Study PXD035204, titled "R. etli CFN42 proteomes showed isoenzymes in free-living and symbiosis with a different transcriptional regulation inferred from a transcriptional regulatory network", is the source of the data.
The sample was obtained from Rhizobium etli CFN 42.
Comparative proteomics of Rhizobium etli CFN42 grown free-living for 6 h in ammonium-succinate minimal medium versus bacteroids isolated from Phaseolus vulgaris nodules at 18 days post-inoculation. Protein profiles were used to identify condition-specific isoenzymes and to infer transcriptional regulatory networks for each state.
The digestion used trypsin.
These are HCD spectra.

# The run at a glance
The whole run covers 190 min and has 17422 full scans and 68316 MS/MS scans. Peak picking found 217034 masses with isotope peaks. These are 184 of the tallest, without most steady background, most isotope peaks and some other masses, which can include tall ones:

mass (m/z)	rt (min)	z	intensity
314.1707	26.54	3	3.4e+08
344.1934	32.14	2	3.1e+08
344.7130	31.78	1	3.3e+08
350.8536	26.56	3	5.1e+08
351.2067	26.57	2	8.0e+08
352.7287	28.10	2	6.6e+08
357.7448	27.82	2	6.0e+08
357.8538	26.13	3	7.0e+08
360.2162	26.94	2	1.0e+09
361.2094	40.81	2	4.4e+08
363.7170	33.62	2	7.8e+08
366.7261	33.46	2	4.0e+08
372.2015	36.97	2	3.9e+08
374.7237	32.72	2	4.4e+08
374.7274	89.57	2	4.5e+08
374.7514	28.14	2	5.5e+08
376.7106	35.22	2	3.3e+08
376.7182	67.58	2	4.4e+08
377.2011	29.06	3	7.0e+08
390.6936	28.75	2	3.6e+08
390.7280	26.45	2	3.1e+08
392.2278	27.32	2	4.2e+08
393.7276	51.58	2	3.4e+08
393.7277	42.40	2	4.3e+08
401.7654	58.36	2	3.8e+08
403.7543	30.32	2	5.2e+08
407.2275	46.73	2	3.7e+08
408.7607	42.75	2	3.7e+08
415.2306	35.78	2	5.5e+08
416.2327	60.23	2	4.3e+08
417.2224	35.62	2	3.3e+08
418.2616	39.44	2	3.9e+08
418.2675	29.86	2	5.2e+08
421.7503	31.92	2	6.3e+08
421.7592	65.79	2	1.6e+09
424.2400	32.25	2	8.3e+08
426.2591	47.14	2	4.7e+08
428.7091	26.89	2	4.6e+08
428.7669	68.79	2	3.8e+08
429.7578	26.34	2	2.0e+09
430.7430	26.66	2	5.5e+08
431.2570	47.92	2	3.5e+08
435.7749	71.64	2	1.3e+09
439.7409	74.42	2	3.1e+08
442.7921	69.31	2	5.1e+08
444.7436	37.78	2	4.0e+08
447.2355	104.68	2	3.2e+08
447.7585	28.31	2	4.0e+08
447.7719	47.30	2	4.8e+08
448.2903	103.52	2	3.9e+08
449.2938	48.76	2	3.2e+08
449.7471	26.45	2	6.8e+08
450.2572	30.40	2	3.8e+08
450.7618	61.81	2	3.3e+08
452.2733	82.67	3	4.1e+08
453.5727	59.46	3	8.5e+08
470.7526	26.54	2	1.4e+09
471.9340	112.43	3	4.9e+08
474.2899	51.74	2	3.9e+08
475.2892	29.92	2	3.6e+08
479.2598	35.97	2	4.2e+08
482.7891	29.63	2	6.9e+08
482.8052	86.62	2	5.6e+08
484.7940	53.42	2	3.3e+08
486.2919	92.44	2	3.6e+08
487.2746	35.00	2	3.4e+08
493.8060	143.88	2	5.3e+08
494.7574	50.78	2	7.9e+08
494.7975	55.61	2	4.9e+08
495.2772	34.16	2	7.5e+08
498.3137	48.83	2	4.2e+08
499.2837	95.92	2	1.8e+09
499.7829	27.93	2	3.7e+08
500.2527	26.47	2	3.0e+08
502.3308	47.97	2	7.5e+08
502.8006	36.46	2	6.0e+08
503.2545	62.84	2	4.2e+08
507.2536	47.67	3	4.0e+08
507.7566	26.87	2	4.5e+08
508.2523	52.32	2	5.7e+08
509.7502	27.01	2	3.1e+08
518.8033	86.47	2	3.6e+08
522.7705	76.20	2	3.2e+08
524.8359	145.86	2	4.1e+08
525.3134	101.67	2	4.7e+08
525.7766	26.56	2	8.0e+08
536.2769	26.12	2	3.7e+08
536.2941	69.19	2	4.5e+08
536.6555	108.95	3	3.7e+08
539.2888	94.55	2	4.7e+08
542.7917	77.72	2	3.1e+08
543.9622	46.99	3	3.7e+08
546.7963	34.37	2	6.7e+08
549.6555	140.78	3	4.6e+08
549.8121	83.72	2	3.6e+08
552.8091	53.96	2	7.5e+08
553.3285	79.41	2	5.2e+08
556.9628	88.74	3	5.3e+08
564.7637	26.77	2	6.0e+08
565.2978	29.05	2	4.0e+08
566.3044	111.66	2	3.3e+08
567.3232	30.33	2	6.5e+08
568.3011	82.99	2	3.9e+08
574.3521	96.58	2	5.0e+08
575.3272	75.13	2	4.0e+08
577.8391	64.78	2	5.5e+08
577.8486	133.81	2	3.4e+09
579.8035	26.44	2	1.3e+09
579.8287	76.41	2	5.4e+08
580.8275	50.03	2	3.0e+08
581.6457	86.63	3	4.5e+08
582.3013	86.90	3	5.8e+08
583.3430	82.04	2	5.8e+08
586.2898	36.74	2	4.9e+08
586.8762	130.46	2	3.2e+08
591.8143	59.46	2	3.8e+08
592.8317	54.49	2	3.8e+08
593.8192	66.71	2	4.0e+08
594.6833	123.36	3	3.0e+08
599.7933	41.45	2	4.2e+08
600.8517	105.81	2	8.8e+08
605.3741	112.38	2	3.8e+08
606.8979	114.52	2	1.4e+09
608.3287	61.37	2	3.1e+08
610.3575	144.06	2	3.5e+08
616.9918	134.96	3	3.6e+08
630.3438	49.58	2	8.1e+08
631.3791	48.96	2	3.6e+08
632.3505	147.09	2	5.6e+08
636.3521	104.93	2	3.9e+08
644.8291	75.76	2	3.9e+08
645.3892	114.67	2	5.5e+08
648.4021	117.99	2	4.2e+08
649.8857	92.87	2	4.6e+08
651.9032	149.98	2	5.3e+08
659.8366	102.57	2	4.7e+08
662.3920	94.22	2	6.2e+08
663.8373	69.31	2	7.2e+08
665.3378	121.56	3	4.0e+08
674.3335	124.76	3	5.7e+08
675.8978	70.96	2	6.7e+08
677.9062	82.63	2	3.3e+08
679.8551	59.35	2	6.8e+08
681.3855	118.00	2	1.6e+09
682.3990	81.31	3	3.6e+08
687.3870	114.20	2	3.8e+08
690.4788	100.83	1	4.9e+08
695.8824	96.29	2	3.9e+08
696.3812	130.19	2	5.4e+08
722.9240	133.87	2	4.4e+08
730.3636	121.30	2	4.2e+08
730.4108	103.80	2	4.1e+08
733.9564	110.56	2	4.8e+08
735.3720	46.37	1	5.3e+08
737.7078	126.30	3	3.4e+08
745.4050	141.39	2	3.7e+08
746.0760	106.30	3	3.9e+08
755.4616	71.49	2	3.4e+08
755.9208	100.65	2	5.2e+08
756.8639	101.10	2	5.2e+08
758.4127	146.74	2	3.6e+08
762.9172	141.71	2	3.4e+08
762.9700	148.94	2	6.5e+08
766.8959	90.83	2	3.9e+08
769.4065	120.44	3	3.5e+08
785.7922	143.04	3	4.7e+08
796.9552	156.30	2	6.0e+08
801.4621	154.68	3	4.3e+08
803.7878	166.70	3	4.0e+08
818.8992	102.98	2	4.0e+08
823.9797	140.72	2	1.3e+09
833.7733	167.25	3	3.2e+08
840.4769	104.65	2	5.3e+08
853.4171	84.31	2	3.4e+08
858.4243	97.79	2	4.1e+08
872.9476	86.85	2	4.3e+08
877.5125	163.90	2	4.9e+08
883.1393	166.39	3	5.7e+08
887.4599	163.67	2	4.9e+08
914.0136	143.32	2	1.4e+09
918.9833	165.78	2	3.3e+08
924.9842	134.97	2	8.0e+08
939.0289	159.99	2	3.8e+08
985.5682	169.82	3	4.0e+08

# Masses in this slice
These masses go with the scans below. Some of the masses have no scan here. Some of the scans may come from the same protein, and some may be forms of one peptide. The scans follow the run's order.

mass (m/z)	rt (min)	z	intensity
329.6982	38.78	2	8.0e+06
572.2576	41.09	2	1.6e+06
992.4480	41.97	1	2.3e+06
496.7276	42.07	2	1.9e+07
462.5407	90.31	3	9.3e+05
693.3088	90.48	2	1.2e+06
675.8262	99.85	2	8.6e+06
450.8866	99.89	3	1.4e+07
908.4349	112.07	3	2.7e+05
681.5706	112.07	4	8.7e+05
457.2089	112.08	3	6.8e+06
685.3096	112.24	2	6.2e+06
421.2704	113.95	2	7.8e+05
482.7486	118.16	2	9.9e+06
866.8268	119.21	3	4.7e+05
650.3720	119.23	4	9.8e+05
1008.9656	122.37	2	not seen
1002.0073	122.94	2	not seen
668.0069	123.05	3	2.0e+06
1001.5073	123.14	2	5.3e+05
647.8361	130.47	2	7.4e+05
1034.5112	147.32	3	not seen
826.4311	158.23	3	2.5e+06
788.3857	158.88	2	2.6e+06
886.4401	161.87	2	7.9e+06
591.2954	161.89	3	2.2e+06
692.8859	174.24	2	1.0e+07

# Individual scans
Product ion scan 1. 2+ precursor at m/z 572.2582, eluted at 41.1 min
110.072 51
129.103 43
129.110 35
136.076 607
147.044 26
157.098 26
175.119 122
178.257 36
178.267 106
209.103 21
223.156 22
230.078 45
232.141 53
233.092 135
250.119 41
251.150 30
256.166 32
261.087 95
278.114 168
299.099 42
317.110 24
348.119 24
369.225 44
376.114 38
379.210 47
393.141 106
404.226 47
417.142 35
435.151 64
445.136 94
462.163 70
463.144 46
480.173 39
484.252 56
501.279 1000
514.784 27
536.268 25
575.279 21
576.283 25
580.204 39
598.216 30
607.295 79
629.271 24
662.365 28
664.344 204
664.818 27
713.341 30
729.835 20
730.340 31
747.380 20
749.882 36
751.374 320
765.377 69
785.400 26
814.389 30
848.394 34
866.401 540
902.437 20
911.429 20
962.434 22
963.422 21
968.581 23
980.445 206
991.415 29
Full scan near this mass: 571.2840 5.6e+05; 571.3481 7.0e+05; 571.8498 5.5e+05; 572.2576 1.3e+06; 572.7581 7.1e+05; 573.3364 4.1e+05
Peptide matches:
1) YNDSYPGTAR (prob. 0.99)
From: Hypothetical conserved protein (RHE_CH01995, Q2K8Q6)
Identified fragments:
y5	501.279
Y immonium	136.076
y8	866.401
y7	751.374
y9	980.445
y6	664.344
b2	278.114
y1	175.119
b3	393.141
b2-NH3	261.087
b4-H2O	462.163
y5-NH3	484.252
y4	404.226
b4-NH3	463.144
ND internal	230.078
NDS-H2O internal	299.099
a2	250.119
b4	480.173
b3-NH3	376.114
y8-H2O	848.394
NDS internal	317.110
y9-H2O	962.434
y9-NH3	963.422

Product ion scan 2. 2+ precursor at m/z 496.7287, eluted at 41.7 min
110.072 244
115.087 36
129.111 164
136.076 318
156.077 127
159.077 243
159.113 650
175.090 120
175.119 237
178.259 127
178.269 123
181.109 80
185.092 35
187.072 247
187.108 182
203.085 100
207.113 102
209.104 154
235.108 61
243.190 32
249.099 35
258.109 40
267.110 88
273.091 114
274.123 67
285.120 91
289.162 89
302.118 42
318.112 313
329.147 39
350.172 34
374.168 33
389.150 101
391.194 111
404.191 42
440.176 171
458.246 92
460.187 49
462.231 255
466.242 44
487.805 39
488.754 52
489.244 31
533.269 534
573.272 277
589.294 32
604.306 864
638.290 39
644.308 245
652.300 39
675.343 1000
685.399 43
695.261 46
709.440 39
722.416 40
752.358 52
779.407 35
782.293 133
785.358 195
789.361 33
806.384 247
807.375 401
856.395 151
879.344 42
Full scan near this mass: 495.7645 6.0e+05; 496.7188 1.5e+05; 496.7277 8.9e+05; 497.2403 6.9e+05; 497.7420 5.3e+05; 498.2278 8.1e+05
Peptide matches:
1) DAMAAAASER (prob. 0.99)
From: Peptidyl-dipeptidase Dcp protein (dcp, Q2K3C4)
Identified fragments:
y7	675.343
y6	604.306
y5	533.269
b3	318.112
y4	462.231
b2	187.072
y8	806.384
a2	159.077
y1	175.119
AM-CO internal	175.090
y3	391.194
b4	389.150
AM internal	203.085
AMA internal	274.123
b5	460.187
y8-NH3	789.361
y3-NH3	374.168

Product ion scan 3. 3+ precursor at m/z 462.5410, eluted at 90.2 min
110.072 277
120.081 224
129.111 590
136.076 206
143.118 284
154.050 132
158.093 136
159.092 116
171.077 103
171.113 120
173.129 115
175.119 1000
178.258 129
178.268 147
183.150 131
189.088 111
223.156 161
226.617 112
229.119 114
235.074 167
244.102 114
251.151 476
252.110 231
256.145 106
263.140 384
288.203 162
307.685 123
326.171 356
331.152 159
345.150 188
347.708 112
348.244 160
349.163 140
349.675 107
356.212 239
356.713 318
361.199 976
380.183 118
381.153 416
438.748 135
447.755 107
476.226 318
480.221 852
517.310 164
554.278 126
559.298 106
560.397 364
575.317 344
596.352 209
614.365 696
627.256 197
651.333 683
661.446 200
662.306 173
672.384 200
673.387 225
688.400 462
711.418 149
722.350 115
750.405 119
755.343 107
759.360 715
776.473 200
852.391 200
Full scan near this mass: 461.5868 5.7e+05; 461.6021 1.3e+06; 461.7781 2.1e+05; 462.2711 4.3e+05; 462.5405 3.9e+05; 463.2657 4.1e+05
Peptide matches:
1) NHEVM[+15.9949]PWDWR (prob. 0.99)
From: Peptidyl-dipeptidase Dcp protein (dcp, Q2K3C4)
Identified fragments:
y1	175.119
y2	361.199
b4	480.221
y5	759.360
b3	381.153
y3	476.226
H immonium	110.072
b2	252.110
b5	627.256
y4	662.306
y1-NH3	158.093
y5^2	380.183
W immonium	159.092
Another precursor seems to contribute: NPHLPLPPTAVAR/3 at m/z 461.60, with b3 349.163, y5 517.310, b5 559.298, y6 614.365, b6 672.384, y7 711.418

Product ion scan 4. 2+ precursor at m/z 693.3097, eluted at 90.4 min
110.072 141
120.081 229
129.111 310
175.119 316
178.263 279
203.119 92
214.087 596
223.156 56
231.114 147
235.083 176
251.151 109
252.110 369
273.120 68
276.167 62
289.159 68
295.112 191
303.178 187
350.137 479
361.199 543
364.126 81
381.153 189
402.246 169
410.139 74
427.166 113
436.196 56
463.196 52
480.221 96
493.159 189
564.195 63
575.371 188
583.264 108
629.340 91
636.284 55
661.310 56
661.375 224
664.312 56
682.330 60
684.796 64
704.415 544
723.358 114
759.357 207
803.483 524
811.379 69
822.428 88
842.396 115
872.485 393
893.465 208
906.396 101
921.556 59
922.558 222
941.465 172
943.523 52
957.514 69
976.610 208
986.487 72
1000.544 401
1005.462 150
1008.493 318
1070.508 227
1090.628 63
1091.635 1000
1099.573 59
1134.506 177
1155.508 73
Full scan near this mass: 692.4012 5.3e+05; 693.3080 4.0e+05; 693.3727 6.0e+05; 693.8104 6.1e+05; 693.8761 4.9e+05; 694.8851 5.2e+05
Same neutral mass as scan 3, at another charge and at about the same time. Recurring here: that scan's b2, b3, b4, y1, y2 and y5.
Peptide matches:
1) NHEVM[+15.9949]PWDWR (prob. 0.99)
From: Peptidyl-dipeptidase Dcp protein (dcp, Q2K3C4)
Identified fragments:
y2	361.199
b2	252.110
y1	175.119
y8-CH4SO	1070.508
y5	759.357
b3	381.153
y8	1134.506
b2-NH3	235.083
y7-CH4SO	941.465
y7	1005.462
H immonium	110.072
y6-CH4SO	842.396
y6	906.396
b4	480.221
b3-NH3	364.126
precursor-NH3^2	684.796
precursor-CH4SO^2	661.310
y9^2	636.284
b4-NH3	463.196

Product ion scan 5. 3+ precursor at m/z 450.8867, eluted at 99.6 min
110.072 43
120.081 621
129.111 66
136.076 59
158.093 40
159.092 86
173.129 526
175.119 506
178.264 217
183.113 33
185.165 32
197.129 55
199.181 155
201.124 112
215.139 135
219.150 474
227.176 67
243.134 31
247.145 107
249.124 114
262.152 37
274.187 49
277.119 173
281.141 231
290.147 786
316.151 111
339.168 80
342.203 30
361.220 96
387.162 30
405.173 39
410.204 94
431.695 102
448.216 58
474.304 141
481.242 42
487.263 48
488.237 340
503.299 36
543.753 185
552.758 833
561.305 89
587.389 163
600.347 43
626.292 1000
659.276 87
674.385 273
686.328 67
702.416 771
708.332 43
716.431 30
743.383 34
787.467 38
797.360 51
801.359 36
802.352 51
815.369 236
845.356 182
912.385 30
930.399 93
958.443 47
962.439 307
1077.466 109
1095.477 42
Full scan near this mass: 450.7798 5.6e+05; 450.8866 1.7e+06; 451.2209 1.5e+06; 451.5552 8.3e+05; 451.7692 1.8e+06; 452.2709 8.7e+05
Peptide matches:
1) VFEIWDRDDR (prob. 0.99)
From: Peptidyl-dipeptidase Dcp protein (dcp, Q2K3C4)
Identified fragments:
y9^2	626.292
y8^2	552.758
y2	290.147
F immonium	120.081
y1	175.119
a2	219.150
y7^2	488.237
y4^2	281.141
y8-H2O^2	543.753
y6-NH3	845.356
FE internal	277.119
EI-CO internal	215.139
FE-CO internal	249.124
b2	247.145
y6^2	431.695
y5-NH3	659.276
W immonium	159.092
y7-NH3	958.443
y1-NH3	158.093
y3	405.173
EI internal	243.134
y3-H2O	387.162
Another precursor seems to contribute: SIDLLVSR/2 at m/z 451.77, with b2 201.124, y2 262.152, b3 316.151, y3 361.220, y4 474.304, y5 587.389, y6 702.416

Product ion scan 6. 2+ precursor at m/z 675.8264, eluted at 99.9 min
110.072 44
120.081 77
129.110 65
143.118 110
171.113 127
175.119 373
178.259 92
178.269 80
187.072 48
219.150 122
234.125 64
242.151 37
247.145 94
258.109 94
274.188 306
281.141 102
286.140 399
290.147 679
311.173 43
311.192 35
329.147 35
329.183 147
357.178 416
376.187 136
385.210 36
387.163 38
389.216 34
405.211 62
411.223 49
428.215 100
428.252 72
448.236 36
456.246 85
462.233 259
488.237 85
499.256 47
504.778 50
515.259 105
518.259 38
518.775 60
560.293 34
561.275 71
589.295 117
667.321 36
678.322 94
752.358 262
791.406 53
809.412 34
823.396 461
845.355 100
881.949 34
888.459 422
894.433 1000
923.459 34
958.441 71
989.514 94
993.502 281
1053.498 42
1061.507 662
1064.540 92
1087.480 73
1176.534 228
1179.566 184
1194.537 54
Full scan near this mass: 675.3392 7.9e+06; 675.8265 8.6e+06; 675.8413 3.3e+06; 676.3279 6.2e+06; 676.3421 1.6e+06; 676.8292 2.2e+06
Same neutral mass as scan 5, in a different charge state and at about the same time. Recurring here: that scan's b2, y1, y2 and y7^2.
Peptide matches:
1) VFEIWDRDDR (prob. 0.99)
From: Peptidyl-dipeptidase Dcp protein (dcp, Q2K3C4)
Identified fragments:
y2	290.147
b8	1061.507
y1	175.119
b9	1176.534
b3	376.187
a2	219.150
y6-NH3	845.355
b2	247.145
y7^2	488.237
F immonium	120.081
y8-NH3	1087.480
y4	561.275
y7-NH3	958.441
y3-H2O	387.163
Another precursor seems to contribute: VADAVAAYAEDVR/2 at m/z 675.34, with b2 171.113, y2 274.188, b3 286.140, b4 357.178, y3 389.216, b5 456.246, y4 518.259, y5 589.295, y6 752.358, y7 823.396, y8 894.433, y9 993.502, y10 1064.540, y11 1179.566

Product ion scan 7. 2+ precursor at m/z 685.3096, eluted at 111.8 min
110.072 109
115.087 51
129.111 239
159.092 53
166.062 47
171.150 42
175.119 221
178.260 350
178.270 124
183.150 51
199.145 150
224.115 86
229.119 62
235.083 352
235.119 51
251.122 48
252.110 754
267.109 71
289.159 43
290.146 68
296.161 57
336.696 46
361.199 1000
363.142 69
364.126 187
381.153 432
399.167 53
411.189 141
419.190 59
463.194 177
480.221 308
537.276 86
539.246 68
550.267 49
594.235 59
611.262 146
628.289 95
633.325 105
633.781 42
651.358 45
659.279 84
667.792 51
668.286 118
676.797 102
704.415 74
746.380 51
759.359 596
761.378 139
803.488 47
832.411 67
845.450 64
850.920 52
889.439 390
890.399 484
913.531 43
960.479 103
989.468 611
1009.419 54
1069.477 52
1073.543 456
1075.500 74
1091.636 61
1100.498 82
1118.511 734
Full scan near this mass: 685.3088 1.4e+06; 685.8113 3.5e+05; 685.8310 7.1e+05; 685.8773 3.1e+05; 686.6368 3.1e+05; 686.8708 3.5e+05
Against scan 3, the neutral mass is about 16.00 Da lighter. Shared peaks include scan 3's b2, b3, b4, y1, y2 and y5. Shifted by that mass: that scan's b5 to 611.262.
Peptide matches:
1) NHEVMPWDWR (prob. 0.99)
From: Peptidyl-dipeptidase Dcp protein (dcp, Q2K3C4)
Identified fragments:
y2	361.199
b2	252.110
y8	1118.511
y7	989.468
y5	759.359
y6	890.399
b3	381.153
b2-NH3	235.083
b4	480.221
y1	175.119
b3-NH3	364.126
b4-NH3	463.194
b5	611.262
H immonium	110.072
precursor-NH3^2	676.797
y9^2	628.289
a2	224.115
y8-H2O	1100.498
HE internal	267.109
b3-H2O	363.142
EV internal	229.119
b5-NH3	594.235
b8	1009.419
PWD internal	399.167
W immonium	159.092

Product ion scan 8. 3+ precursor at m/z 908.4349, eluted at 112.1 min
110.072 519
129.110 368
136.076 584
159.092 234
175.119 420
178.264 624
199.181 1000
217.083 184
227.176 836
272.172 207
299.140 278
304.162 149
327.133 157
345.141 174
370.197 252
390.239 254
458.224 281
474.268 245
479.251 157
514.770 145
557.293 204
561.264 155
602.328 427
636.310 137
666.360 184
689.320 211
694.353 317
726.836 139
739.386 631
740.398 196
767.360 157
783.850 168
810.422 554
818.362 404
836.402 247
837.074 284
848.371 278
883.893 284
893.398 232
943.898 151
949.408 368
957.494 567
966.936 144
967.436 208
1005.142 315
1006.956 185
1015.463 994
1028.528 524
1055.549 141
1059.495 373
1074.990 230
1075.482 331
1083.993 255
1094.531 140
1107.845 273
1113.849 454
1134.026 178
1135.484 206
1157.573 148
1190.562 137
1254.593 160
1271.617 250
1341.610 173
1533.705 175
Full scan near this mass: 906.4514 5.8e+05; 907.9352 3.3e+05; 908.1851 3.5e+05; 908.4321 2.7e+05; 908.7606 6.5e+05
Peptide matches:
1) TDAGLVHPFHDFDNEAFAHQAVER (prob. 0.90)
From: Probable transcriptional regulator protein, LacI family (RHE_CH02462, Q2K7E7)
Identified fragments:
y17^2	1015.463
y6	739.386
y8	957.494
y7	810.422
y9	1028.528
H immonium	110.072
y5	602.328
y1	175.119
y18-NH3^2	1075.482
b7	694.353
b16^2	883.893
b5	458.224
b15^2	848.371
y18^2	1083.993
y6^2	370.197
y11	1271.617
y22^3	836.402
y4	474.268
y15^2	893.398
y18-H2O^2	1074.990
y16^2 iso1	967.436
b6	557.293
y17-NH3^2	1006.956
b2	217.083
a7	666.360
y13	1533.705
b4	345.141
b14^2	783.850
y11-NH3	1254.593
b4-H2O	327.133
y13^2	767.360
y8^2	479.251
y2	304.162
y10	1157.573
y9^2	514.770
y16^2	966.936
b13^2	726.836
b11	1190.562
y11^2	636.310

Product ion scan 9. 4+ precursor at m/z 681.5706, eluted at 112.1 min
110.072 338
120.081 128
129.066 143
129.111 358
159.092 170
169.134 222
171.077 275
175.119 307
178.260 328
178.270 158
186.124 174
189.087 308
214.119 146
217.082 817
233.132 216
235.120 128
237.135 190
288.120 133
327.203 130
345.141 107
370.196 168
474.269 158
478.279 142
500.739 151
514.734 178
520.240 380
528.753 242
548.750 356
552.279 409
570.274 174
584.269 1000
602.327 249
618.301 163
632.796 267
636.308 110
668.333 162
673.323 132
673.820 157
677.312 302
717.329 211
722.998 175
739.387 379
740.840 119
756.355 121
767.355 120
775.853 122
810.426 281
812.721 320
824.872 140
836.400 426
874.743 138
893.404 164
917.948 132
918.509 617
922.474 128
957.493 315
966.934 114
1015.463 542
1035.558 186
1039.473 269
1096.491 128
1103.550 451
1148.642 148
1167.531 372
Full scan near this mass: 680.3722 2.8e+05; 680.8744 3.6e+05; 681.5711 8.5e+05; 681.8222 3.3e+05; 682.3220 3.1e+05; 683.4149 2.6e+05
The same neutral mass as scan 8, in a different charge state and at about the same time. Shared peaks include scan 8's y7, y8, y11^2, y13^2, y15^2, y16^2, y17^2 and y22^3.
Peptide matches:
1) TDAGLVHPFHDFDNEAFAHQAVER (prob. 0.99)
From: Probable transcriptional regulator protein, LacI family (RHE_CH02462, Q2K7E7)
Identified fragments:
b2	217.082
y17^2	1015.463
y22^3	836.400
y6	739.387
H immonium	110.072
y21^3	812.721
y8	957.493
a2	189.087
y1	175.119
y17^3	677.312
y7	810.426
y5	602.327
VH internal	237.135
y18^3	722.998
y6^2	370.196
y15^2	893.404
y4	474.269
AG internal	129.066
y14^2	824.872
y23^3	874.743
b3	288.120
HP internal	235.120
F immonium	120.081
y13^2	767.355
y16^2	966.934
y11^2	636.308
b4	345.141

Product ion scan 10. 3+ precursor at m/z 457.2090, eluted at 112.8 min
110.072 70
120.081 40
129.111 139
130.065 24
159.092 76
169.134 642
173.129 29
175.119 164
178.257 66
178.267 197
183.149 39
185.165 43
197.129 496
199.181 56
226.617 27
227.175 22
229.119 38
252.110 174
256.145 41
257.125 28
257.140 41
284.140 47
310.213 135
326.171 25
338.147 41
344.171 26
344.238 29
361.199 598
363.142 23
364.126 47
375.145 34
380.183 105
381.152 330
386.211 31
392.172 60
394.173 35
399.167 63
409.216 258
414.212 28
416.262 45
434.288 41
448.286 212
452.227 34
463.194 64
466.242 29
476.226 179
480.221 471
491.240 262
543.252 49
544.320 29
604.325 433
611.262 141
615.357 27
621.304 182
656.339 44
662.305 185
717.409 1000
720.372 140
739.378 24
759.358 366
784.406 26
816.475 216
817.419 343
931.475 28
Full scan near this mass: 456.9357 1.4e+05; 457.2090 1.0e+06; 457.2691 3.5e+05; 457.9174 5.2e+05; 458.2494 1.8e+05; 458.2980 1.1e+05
The same neutral mass as scan 7, at another charge. Recurring here: scan 7's b2, b3, b4, b5, y1, y2 and y5.
Peptide matches:
1) NHEVMPWDWR (prob. 0.99)
From: Peptidyl-dipeptidase Dcp protein (dcp, Q2K3C4)
Identified fragments:
y2	361.199
b4	480.221
y5	759.358
b3	381.152
y4	662.305
y3	476.226
b2	252.110
y1	175.119
b5	611.262
y5^2	380.183
W immonium	159.092
H immonium	110.072
b4-NH3	463.194
PWD internal	399.167
b3-NH3	364.126
a4	452.227
y2-NH3	344.171
b3-H2O	363.142

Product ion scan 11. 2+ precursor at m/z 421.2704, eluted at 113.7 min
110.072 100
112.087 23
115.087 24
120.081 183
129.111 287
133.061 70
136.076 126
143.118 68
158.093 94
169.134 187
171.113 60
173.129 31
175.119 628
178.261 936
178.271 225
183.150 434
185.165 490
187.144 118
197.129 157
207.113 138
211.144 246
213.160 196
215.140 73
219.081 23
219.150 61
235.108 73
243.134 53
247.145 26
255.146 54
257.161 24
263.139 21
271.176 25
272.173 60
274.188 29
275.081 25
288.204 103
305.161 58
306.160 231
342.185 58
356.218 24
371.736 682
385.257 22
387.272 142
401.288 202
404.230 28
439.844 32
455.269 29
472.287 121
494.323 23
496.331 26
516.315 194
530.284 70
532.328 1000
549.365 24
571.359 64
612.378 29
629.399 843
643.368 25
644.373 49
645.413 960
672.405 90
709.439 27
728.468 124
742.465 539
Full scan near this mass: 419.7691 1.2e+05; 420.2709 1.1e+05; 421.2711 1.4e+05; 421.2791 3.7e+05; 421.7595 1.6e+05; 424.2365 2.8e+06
Peptide matches:
1) VPLMLIR (prob. 0.99)
From: Hydrolase protein (RHE_CH01379, Q2KAF4)
Identified fragments:
y4	532.328
y5	645.413
y6^2	371.736
y1	175.119
y6	742.465
PL-CO internal	183.150
PL internal	211.144
y3	401.288
a2	169.134
b2	197.129
y2	288.204
y1-NH3	158.093
PLM internal	342.185
PLML internal	455.269
y2-NH3	271.176
R-NH3 immonium	112.087

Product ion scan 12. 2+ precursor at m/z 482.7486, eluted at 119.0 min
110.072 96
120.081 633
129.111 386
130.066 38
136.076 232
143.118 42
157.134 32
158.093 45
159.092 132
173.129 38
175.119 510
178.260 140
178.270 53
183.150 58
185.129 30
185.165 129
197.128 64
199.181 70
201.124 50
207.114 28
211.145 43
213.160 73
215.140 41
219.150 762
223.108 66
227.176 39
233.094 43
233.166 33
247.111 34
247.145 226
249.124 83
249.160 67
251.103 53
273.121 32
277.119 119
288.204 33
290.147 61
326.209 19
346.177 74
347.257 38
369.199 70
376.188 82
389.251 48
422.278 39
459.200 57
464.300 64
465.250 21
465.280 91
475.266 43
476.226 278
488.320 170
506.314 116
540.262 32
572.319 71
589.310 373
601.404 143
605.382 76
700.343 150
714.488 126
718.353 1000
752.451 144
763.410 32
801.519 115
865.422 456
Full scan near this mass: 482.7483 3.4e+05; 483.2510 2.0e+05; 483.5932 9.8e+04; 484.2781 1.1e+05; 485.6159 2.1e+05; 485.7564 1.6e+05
Compared with scan 6, this peptide measures about 386.16 Da lighter. Shared peaks include that scan's b2, b3, y1 and y2.
Peptide matches:
1) VFEIWDR (prob. 0.99)
From: Peptidyl-dipeptidase Dcp protein (dcp, Q2K3C4)
Identified fragments:
y5	718.353
a2	219.150
F immonium	120.081
y1	175.119
y6	865.422
y4	589.310
y3	476.226
b2	247.145
y5-H2O	700.343
W immonium	159.092
FE internal	277.119
FE-CO internal	249.124
b3	376.188
y2	290.147
y3-NH3	459.200
y1-NH3	158.093
y2-NH3	273.121

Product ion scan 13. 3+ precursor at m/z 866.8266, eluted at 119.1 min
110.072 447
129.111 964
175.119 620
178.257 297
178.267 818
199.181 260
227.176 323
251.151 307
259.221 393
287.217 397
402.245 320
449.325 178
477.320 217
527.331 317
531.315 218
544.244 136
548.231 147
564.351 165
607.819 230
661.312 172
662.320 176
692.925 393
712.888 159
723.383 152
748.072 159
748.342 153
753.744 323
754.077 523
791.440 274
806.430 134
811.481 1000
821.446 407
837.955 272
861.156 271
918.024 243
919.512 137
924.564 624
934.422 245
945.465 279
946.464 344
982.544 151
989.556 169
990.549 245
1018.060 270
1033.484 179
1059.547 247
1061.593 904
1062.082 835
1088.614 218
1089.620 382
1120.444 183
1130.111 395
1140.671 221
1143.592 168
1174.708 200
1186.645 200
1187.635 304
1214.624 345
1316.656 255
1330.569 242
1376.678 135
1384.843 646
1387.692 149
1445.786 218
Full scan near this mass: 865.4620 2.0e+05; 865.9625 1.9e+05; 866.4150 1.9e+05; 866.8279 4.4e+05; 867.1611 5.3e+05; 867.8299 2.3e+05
Peptide matches:
1) LILHSAEGQGHAPLLHLGNIPAAIR (prob. 0.99)
From: Hydrolase protein (RHE_CH01379, Q2KAF4)
Identified fragments:
y8	811.481
y13	1384.843
y9	924.564
y1	175.119
y22^3 iso1	754.077
H immonium	110.072
b8	821.446
y22^2	1130.111
y13^2	692.925
b12	1214.624
y22^3	753.744
b2	227.176
y5	527.331
LH internal	251.151
y23^3	791.440
b16^2	837.955
precursor-NH3^3	861.156
y20^2	1018.060
a2	199.181
y18^2	918.024
b12^2	607.819
y10^2	531.315
b4	477.320
y11	1174.708
y23^2	1186.645
a4	449.325
b11	1143.592
b5	564.351
b14^2	712.888
y19^2	982.544

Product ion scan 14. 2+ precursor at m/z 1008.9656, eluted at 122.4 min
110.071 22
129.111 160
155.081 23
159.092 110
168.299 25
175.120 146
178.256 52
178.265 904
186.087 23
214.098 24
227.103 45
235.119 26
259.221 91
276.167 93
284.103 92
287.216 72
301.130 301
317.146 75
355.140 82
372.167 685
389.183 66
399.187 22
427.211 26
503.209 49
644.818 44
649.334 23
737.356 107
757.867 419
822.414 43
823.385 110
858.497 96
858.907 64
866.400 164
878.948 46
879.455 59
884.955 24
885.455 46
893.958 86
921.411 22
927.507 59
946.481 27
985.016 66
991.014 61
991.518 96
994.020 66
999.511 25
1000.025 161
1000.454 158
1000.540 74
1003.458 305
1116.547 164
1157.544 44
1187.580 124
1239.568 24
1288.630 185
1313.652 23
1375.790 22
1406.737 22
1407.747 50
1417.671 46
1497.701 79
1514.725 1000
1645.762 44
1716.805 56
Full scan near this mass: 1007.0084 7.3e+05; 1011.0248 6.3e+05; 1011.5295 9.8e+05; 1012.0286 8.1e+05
Peptide matches:
1) WNAMPETALHEFNAETR (prob. 0.99)
From: Hypothetical conserved protein (RHE_CH01995, Q2K8Q6)
Identified fragments:
y13	1514.725
b3	372.167
y13^2	757.867
y8	1003.458
b2	301.130
y11	1288.630
y7	866.400
y9	1116.547
precursor-NH3^2	1000.454
y1	175.120
y10	1187.580
W immonium	159.092
y14^2	823.385
y6	737.356
y2	276.167
b2-NH3	284.103
b3-NH3	355.140
y13-NH3	1497.701
y15^2	858.907
y15	1716.805
b4	503.209
y12	1417.671
PE internal	227.103
y11^2	644.818
y14	1645.762
NA internal	186.087
PETALH internal	649.334
PETA internal	399.187
H immonium	110.071

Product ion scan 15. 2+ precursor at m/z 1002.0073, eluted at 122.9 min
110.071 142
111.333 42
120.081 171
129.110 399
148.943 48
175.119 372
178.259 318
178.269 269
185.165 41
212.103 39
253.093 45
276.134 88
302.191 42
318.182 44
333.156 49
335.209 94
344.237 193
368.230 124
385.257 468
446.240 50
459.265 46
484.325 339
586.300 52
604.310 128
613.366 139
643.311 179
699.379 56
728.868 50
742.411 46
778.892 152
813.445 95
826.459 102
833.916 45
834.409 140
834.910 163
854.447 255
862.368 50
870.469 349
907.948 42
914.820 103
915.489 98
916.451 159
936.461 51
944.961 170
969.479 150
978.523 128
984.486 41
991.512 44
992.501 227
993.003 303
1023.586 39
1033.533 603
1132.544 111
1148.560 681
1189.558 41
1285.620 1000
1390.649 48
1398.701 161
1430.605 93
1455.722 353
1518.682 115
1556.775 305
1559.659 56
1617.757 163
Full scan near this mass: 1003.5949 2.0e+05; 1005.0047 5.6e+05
Peptide matches:
1) IGFQTGLHDYGAEEVPLR at M+1 (prob. 0.99)
From: Probable transcriptional regulator protein, LacI family (RHE_CH02462, Q2K7E7)
Identified fragments:
y11	1285.620
y10	1148.560
y9	1033.533
y3	385.257
y1	175.119
y13	1455.722
y8	870.469
y4	484.325
y14	1556.775
precursor-H2O^2 iso1	993.003
b8	854.447
precursor-H2O^2	992.501
y11^2	643.311
F immonium	120.081
y17^2	944.961
b15	1617.757
y15-NH3^2 iso1	834.910
y12	1398.701
y16^2	916.451
y14^2	778.892
b9	969.479
H immonium	110.071
y15-NH3^2	834.409
y5	613.366
b6	604.310
y3-NH3	368.230
b14	1518.682
b10	1132.544
a8	826.459
y7	813.445
FQ internal	276.134
b7-H2O	699.379
b6-H2O	586.300
b4	446.240
GFQ internal	333.156
y6	742.411
y15-H2O^2	833.916
HD internal	253.093
b3	318.182
y16-NH3^2	907.948
b11	1189.558

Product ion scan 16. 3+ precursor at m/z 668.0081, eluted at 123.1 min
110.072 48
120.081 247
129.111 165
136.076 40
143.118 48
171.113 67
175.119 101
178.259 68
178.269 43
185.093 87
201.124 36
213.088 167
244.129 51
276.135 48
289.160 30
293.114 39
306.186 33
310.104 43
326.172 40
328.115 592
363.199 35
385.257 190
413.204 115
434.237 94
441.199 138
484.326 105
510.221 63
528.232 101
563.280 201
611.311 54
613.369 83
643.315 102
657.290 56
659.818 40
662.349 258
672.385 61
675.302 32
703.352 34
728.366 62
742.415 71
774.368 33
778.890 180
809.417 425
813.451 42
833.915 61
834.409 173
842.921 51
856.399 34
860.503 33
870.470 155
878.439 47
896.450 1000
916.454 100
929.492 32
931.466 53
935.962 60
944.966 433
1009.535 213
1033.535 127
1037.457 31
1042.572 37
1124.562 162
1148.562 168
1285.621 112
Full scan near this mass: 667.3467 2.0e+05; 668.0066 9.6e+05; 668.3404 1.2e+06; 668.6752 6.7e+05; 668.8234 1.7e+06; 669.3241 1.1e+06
Peptide matches:
1) IGFQTGLHDYGAEEVPLR (prob. 0.99)
From: Probable transcriptional regulator protein, LacI family (RHE_CH02462, Q2K7E7)
Identified fragments:
y17^2	944.966
F immonium	120.081
y3	385.257
y14^2	778.890
y15-NH3^2	834.409
y10	1148.562
y8	870.470
y9	1033.535
y11	1285.621
y4	484.326
y11^2	643.315
y1	175.119
y16^2	916.454
y5	613.369
y6	742.415
b2	171.113
y13^2	728.366
y15-H2O^2	833.915
y17-H2O^2	935.962
y15^2	842.921
H immonium	110.072
a2	143.118
y7	813.451
Y immonium	136.076
EVP internal	326.172
y6-NH3^2	363.199
Another precursor seems to contribute: DPDLSFVEATSR/2 at m/z 668.82, with b2 213.088, b3 328.115, y4 434.237, b4 441.199, b5 528.232, y5 563.280, y6 662.349, b6 675.302, b7 774.368, y7 809.417, y8 896.450, y9 1009.535, y10 1124.562

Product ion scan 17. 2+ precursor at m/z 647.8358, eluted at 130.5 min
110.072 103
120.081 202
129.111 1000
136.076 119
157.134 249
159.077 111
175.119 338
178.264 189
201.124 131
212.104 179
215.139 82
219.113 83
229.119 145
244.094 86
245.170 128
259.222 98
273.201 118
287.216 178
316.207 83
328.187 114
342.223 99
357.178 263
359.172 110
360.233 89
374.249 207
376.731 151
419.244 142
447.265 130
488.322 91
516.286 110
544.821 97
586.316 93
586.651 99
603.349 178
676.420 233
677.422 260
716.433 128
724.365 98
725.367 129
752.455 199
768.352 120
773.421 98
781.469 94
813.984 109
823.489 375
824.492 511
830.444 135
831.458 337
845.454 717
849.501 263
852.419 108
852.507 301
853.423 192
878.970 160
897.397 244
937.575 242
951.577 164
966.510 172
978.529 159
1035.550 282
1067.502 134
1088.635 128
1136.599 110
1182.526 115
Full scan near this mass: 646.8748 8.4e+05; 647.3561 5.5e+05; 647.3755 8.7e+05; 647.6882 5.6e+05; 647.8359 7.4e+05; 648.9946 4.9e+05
Peptide matches:
1) SATGFDIDIVTR (prob. 0.99)
From: Hypothetical conserved protein (RHE_CH01995, Q2K8Q6)
Identified fragments:
y1	175.119
y7	831.458
y9	1035.550
F immonium	120.081
y5	603.349
y8	978.529
y6	716.433
b2	159.077
y10	1136.599
y5-NH3	586.316
y4	488.322

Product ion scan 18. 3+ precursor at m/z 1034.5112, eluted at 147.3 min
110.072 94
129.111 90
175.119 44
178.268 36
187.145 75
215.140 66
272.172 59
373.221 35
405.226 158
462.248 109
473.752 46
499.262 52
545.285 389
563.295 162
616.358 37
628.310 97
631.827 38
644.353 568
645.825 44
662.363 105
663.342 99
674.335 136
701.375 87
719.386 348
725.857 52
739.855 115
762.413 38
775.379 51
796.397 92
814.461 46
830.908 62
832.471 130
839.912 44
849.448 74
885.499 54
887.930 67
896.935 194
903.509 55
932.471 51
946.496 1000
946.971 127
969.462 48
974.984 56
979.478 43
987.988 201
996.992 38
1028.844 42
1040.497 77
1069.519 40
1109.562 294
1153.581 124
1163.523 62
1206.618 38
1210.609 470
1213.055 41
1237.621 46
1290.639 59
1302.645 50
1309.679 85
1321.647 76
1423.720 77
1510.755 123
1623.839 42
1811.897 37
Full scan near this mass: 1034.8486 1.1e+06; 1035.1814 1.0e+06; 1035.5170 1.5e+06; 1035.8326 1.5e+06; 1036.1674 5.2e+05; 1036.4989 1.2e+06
Peptide matches:
1) TLFHEFGHALHGMLSNVTYPSVSGTGVSR (prob. 0.99)
From: Peptidyl-dipeptidase Dcp protein (dcp, Q2K3C4)
Identified fragments:
y10	946.496
y12	1210.609
y11	1109.562
b18-H2O^2	987.988
b16^2	896.935
b12^2	674.335
b10	1153.581
y15	1510.755
b13^2	739.855
y7	663.342
b5	628.310
H immonium	110.072
b14^2	796.397
y13	1309.679
y14	1423.720
b9	1040.497
a2	187.145
y9	849.448
b16-H2O^2	887.930
b2	215.140
b15-H2O^2	830.908
b11	1290.639
y19^2	974.984
b6	775.379
b8	969.462
y24^2	1237.621
y10^2	473.752
b11^2	645.825
b15^2	839.912
y1	175.119
precursor-NH3^3	1028.844
y16	1623.839
b19-H2O^2	1069.519
b18^2	996.992
y8	762.413
y18	1811.897

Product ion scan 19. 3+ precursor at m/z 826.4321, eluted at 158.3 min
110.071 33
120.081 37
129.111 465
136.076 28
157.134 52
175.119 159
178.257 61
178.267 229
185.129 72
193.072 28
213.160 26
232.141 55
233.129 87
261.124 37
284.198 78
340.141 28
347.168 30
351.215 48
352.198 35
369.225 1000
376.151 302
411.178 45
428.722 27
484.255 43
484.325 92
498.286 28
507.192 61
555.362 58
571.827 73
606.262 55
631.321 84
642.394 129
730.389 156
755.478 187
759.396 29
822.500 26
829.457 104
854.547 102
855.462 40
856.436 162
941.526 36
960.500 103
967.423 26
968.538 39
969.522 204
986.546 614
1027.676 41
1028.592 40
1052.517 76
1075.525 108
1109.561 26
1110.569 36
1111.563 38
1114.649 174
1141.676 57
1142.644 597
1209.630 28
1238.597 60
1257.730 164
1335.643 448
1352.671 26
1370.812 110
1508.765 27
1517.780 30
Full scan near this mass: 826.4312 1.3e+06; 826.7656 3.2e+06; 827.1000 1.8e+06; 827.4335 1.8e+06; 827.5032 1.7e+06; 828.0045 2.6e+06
Peptide matches: no reliable match

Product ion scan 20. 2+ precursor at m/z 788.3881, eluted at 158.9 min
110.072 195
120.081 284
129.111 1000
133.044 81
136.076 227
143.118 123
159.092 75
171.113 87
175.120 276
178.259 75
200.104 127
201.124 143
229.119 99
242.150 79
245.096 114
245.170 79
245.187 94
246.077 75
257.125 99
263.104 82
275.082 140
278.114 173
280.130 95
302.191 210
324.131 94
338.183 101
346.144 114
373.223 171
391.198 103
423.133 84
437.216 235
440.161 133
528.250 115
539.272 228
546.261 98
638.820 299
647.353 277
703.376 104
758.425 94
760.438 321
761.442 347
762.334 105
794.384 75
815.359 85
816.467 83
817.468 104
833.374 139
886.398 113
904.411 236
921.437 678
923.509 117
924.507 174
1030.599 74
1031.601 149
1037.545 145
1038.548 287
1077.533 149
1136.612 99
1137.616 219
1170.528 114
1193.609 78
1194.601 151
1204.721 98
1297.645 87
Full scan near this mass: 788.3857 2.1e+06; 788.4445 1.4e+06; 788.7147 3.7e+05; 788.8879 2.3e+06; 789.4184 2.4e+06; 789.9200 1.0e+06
Peptide matches:
1) HGELPIIYNVC[+57.0215]NF (prob. 0.99)
From: Peptidyl-dipeptidase Dcp protein (dcp, Q2K3C4)
Identified fragments:
b7	760.438
F immonium	120.081
b6	647.353
b4	437.216
Y immonium	136.076
H immonium	110.072
b9	1037.545
y3	440.161
b8	923.509
IYN internal	391.198
b10	1136.612
y2	280.130
b3	324.131
y3-NH3	423.133
y2-NH3	263.104
C(cam) immonium	133.044

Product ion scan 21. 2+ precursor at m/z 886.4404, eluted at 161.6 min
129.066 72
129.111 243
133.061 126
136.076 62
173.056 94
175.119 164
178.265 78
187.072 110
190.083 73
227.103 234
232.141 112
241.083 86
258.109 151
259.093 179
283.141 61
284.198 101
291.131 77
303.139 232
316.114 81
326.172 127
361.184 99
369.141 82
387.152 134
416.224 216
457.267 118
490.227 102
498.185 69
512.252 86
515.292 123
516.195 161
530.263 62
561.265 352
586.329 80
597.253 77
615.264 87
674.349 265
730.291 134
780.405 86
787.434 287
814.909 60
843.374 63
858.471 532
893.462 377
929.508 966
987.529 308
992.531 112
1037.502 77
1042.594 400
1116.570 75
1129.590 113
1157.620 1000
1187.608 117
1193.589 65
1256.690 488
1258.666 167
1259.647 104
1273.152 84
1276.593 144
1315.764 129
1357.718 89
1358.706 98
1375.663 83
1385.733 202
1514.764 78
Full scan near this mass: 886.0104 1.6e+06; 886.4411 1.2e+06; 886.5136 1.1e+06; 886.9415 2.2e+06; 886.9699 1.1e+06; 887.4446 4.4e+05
Peptide matches:
1) AGEEEVDIAALIAEEGR (prob. 0.99)
From: Peptidyl-dipeptidase Dcp protein (dcp, Q2K3C4)
Identified fragments:
y11	1157.620
y9	929.508
y8	858.471
y12	1256.690
y10	1042.594
y5	561.265
y7	787.434
y6	674.349
y13	1385.733
EE internal	259.093
y1	175.119
b5	516.195
b3	258.109
b4	387.152
b7	730.291
y2	232.141
GE internal	187.072
y4	490.227
y3	361.184
b6	615.264
EE-H2O internal	241.083
b4-H2O	369.141
GEE internal	316.114
y14	1514.764
b6-H2O	597.253
b2	129.066
b5-H2O	498.185
b8	843.374

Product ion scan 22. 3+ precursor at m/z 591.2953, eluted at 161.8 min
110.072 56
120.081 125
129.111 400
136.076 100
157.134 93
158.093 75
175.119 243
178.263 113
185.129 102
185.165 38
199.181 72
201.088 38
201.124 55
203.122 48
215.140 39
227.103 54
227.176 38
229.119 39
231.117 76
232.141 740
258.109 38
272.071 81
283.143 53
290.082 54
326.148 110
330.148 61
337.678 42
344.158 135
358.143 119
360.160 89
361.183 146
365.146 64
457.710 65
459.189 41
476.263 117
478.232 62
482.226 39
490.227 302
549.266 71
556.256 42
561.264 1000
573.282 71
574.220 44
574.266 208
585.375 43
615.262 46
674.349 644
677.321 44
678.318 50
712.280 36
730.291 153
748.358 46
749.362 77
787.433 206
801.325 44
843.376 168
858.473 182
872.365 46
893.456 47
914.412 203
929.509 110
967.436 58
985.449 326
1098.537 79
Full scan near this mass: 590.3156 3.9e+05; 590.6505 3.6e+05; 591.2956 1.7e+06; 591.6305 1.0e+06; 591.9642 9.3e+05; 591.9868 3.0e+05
The same neutral mass as scan 21, at another charge and at about the same time. Recurring here: scan 21's y2, y3, y4, y5, y6, y7, y8 and y9.
Peptide matches:
1) AGEEEVDIAALIAEEGR (prob. 0.99)
From: Peptidyl-dipeptidase Dcp protein (dcp, Q2K3C4)
Identified fragments:
y5	561.264
y2	232.141
y6	674.349
b10	985.449
y4	490.227
y1	175.119
y7	787.433
b9	914.412
y8	858.473
b8	843.376
b7	730.291
y3	361.183
y3-NH3	344.158
y9	929.509
IA internal	185.129
IA-CO internal	157.134
b11	1098.537
y1-NH3	158.093
LI-CO internal	199.181
b10-H2O	967.436
EV-CO internal	201.124
b6	615.262
y6^2	337.678
EV internal	229.119
b3	258.109
LI internal	227.176
AE internal	201.088
b7-H2O	712.280

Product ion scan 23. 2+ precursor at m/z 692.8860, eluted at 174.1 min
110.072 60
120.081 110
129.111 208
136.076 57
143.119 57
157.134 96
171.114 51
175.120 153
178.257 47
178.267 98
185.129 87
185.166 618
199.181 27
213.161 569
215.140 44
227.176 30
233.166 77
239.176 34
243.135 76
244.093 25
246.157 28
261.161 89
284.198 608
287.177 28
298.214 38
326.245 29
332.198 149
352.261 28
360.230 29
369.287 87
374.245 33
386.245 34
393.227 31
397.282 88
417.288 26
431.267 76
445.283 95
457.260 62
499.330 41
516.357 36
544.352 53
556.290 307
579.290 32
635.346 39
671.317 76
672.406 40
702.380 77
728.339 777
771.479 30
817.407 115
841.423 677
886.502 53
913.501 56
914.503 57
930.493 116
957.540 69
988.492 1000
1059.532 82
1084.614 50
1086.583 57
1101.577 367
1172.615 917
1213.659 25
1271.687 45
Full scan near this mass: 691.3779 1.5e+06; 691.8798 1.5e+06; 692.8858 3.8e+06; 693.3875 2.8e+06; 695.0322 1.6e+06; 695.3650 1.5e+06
Peptide matches:
1) LVALFLGDYFAR (prob. 0.99)
From: Peptidyl-dipeptidase Dcp protein (dcp, Q2K3C4)
Identified fragments:
y8	988.492
y10	1172.615
y6	728.339
y7	841.423
a2	185.166
b3	284.198
b2	213.161
y9	1101.577
y4	556.290
y1	175.120
ALF internal	332.198
F immonium	120.081
AL-CO internal	157.134
ALFL internal	445.283
LF internal	261.161
b4	397.282
AL internal	185.129
a4	369.287
LF-CO internal	233.166
y5	671.317
VALF internal	431.267
Y immonium	136.076
VA-CO internal	143.119
b5	544.352
VA internal	171.114
y11	1271.687
a5	516.357
LFL internal	374.245
y3	393.227
y2	246.157

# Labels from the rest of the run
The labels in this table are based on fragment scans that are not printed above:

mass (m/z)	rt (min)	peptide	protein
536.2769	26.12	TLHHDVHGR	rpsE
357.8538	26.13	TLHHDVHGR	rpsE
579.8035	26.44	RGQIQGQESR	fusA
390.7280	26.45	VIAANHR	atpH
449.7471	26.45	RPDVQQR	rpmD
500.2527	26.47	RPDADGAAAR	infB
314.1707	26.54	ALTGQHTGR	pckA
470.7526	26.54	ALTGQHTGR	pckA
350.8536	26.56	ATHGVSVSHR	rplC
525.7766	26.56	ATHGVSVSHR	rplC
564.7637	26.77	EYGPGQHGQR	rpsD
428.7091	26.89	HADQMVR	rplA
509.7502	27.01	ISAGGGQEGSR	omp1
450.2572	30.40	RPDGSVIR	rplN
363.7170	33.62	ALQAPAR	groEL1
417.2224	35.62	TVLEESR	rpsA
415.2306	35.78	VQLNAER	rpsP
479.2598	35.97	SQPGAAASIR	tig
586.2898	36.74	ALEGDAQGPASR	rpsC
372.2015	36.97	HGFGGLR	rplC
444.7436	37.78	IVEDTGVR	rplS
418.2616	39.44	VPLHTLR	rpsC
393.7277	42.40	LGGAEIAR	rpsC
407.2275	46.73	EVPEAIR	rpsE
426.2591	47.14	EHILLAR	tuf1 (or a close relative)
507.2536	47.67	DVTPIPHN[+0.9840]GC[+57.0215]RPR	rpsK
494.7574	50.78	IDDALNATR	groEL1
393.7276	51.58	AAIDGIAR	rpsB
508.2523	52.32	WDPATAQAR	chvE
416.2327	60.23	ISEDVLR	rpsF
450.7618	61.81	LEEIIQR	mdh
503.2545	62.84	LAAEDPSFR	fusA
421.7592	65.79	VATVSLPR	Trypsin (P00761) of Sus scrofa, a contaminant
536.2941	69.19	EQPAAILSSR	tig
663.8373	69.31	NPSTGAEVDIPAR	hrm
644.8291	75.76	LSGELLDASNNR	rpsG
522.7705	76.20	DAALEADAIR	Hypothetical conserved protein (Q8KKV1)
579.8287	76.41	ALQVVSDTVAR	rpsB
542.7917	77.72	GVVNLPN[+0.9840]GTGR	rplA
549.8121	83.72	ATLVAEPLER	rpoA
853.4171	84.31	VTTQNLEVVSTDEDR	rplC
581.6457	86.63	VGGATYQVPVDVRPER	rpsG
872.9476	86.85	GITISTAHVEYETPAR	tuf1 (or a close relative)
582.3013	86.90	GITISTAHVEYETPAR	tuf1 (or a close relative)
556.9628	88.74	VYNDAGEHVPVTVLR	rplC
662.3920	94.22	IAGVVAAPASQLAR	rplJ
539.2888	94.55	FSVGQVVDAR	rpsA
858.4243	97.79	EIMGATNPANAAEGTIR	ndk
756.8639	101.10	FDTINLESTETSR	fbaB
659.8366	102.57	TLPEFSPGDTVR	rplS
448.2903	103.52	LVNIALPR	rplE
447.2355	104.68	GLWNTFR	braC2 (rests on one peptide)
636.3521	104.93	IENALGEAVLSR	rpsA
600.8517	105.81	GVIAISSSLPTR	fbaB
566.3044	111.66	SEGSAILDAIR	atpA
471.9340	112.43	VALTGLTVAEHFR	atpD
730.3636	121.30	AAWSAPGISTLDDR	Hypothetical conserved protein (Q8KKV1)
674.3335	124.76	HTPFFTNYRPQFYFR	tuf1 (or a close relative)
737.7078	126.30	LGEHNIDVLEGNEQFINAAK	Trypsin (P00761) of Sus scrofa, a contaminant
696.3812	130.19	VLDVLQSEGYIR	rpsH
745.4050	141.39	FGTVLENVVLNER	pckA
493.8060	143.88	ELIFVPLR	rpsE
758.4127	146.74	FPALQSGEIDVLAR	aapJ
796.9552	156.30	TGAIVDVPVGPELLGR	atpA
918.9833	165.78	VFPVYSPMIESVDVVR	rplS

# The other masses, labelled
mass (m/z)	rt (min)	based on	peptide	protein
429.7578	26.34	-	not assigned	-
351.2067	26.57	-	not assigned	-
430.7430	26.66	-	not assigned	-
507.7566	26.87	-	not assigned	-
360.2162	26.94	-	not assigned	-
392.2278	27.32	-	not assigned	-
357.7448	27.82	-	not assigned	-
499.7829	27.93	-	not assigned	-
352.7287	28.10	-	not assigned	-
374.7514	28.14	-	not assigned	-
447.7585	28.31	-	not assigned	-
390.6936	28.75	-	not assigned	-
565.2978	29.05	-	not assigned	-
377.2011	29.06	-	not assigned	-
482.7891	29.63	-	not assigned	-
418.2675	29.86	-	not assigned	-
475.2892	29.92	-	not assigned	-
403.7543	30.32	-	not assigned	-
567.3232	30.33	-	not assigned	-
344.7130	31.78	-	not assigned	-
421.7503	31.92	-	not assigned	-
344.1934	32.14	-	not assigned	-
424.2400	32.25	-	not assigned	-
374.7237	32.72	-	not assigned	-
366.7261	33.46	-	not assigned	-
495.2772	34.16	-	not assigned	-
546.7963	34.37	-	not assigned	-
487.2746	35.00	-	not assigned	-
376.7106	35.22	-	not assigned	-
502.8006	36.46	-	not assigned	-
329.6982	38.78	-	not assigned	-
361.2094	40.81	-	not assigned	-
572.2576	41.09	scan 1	YNDSYPGTAR	Hypothetical conserved protein (Q2K8Q6)
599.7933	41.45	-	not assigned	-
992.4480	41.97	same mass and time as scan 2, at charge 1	DAMAAAASER	dcp
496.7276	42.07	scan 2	DAMAAAASER	dcp
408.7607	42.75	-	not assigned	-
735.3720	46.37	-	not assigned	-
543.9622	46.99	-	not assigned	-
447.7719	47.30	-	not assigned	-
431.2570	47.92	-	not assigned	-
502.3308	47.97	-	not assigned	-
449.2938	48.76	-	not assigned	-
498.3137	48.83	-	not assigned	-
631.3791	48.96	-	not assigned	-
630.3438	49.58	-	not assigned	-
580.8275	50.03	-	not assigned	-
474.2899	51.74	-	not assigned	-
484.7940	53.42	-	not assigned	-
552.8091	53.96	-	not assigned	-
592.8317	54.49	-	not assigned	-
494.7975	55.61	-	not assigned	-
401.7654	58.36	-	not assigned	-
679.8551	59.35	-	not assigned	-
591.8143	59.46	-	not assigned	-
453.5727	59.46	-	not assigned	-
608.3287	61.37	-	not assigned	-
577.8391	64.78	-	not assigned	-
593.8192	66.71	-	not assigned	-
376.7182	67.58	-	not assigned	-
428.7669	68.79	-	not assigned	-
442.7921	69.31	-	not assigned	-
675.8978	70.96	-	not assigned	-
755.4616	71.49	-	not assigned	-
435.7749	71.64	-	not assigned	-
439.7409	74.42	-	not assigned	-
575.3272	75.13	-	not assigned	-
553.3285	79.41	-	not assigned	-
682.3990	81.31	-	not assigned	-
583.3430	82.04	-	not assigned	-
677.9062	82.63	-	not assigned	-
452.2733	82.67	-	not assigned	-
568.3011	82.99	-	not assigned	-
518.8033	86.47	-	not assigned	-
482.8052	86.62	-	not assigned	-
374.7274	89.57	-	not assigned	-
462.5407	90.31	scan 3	NHEVM[+15.9949]PWDWR	dcp
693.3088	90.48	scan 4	NHEVM[+15.9949]PWDWR	dcp
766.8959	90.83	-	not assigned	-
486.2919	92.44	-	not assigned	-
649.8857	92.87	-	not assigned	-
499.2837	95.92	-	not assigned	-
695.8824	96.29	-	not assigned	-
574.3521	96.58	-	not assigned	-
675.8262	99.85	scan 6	VFEIWDRDDR	dcp
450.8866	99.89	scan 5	VFEIWDRDDR	dcp
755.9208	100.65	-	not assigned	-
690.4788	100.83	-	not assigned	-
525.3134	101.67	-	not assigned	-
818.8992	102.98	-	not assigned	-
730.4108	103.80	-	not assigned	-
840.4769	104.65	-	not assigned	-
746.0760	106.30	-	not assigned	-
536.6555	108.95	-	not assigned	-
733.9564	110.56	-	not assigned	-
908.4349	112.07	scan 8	TDAGLVHPFHDFDNEAFAHQAVER	Probable transcriptional regulator protein, LacI family (Q2K7E7)
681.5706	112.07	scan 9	TDAGLVHPFHDFDNEAFAHQAVER	Probable transcriptional regulator protein, LacI family (Q2K7E7)
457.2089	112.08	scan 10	NHEVMPWDWR	dcp
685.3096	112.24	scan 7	NHEVMPWDWR	dcp
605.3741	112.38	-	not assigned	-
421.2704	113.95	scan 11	VPLMLIR	Hydrolase protein (Q2KAF4)
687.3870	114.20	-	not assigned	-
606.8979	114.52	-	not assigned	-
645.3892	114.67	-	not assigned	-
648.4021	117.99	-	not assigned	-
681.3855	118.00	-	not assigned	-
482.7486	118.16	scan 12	VFEIWDR	dcp
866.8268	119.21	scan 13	LILHSAEGQGHAPLLHLGNIPAAIR	Hydrolase protein (Q2KAF4)
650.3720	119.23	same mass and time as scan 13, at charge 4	LILHSAEGQGHAPLLHLGNIPAAIR	Hydrolase protein (Q2KAF4)
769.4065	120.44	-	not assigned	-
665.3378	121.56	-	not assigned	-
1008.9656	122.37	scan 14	WNAMPETALHEFNAETR	Hypothetical conserved protein (Q2K8Q6)
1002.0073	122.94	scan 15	IGFQTGLHDYGAEEVPLR at M+1	Probable transcriptional regulator protein, LacI family (Q2K7E7)
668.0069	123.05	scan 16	IGFQTGLHDYGAEEVPLR	Probable transcriptional regulator protein, LacI family (Q2K7E7)
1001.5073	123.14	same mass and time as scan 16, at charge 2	IGFQTGLHDYGAEEVPLR	Probable transcriptional regulator protein, LacI family (Q2K7E7)
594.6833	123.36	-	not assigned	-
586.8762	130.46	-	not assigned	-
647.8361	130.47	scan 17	SATGFDIDIVTR	Hypothetical conserved protein (Q2K8Q6)
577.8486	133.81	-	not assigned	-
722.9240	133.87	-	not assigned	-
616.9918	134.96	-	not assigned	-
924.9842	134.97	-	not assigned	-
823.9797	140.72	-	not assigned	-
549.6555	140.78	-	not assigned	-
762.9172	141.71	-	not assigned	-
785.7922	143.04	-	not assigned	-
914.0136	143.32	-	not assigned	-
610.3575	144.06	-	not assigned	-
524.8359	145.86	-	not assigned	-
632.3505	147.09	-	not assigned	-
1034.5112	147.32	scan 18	TLFHEFGHALHGMLSNVTYPSVSGTGVSR	dcp
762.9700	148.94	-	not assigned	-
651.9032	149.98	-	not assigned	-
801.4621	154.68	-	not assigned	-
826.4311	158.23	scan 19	not assigned	-
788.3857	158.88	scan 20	HGELPIIYNVC[+57.0215]NF	dcp
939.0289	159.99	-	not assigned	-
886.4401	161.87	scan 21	AGEEEVDIAALIAEEGR	dcp
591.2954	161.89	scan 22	AGEEEVDIAALIAEEGR	dcp
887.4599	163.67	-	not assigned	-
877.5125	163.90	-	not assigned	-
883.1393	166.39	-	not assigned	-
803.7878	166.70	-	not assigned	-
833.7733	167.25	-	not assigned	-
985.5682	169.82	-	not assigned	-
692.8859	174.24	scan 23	LVALFLGDYFAR	dcp

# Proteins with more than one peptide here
- Scans 1, 14 and 17: 3 peptides of Hypothetical conserved protein (RHE_CH01995, Q2K8Q6). These scans cover residues 81-90, 308-319 and 431-447 of its 456 residues.
- Scans 2, 3, 4, 5, 6, 7, 10, 12, 18, 20, 21, 22 and 23: 8 peptides of Peptidyl-dipeptidase Dcp protein (dcp, Q2K3C4). These scans cover residues 205-214, 315-341, 399-420, 445-457 and 475-503 of its 695 residues.
- Scans 8, 9, 15 and 16: 2 peptides of Probable transcriptional regulator protein, LacI family (RHE_CH02462, Q2K7E7). These scans cover residues 112-135 and 161-178 of its 292 residues.
- Scans 11 and 13: 2 peptides of Hydrolase protein (RHE_CH01379, Q2KAF4). These scans cover residues 239-245 and 267-291 of its 298 residues.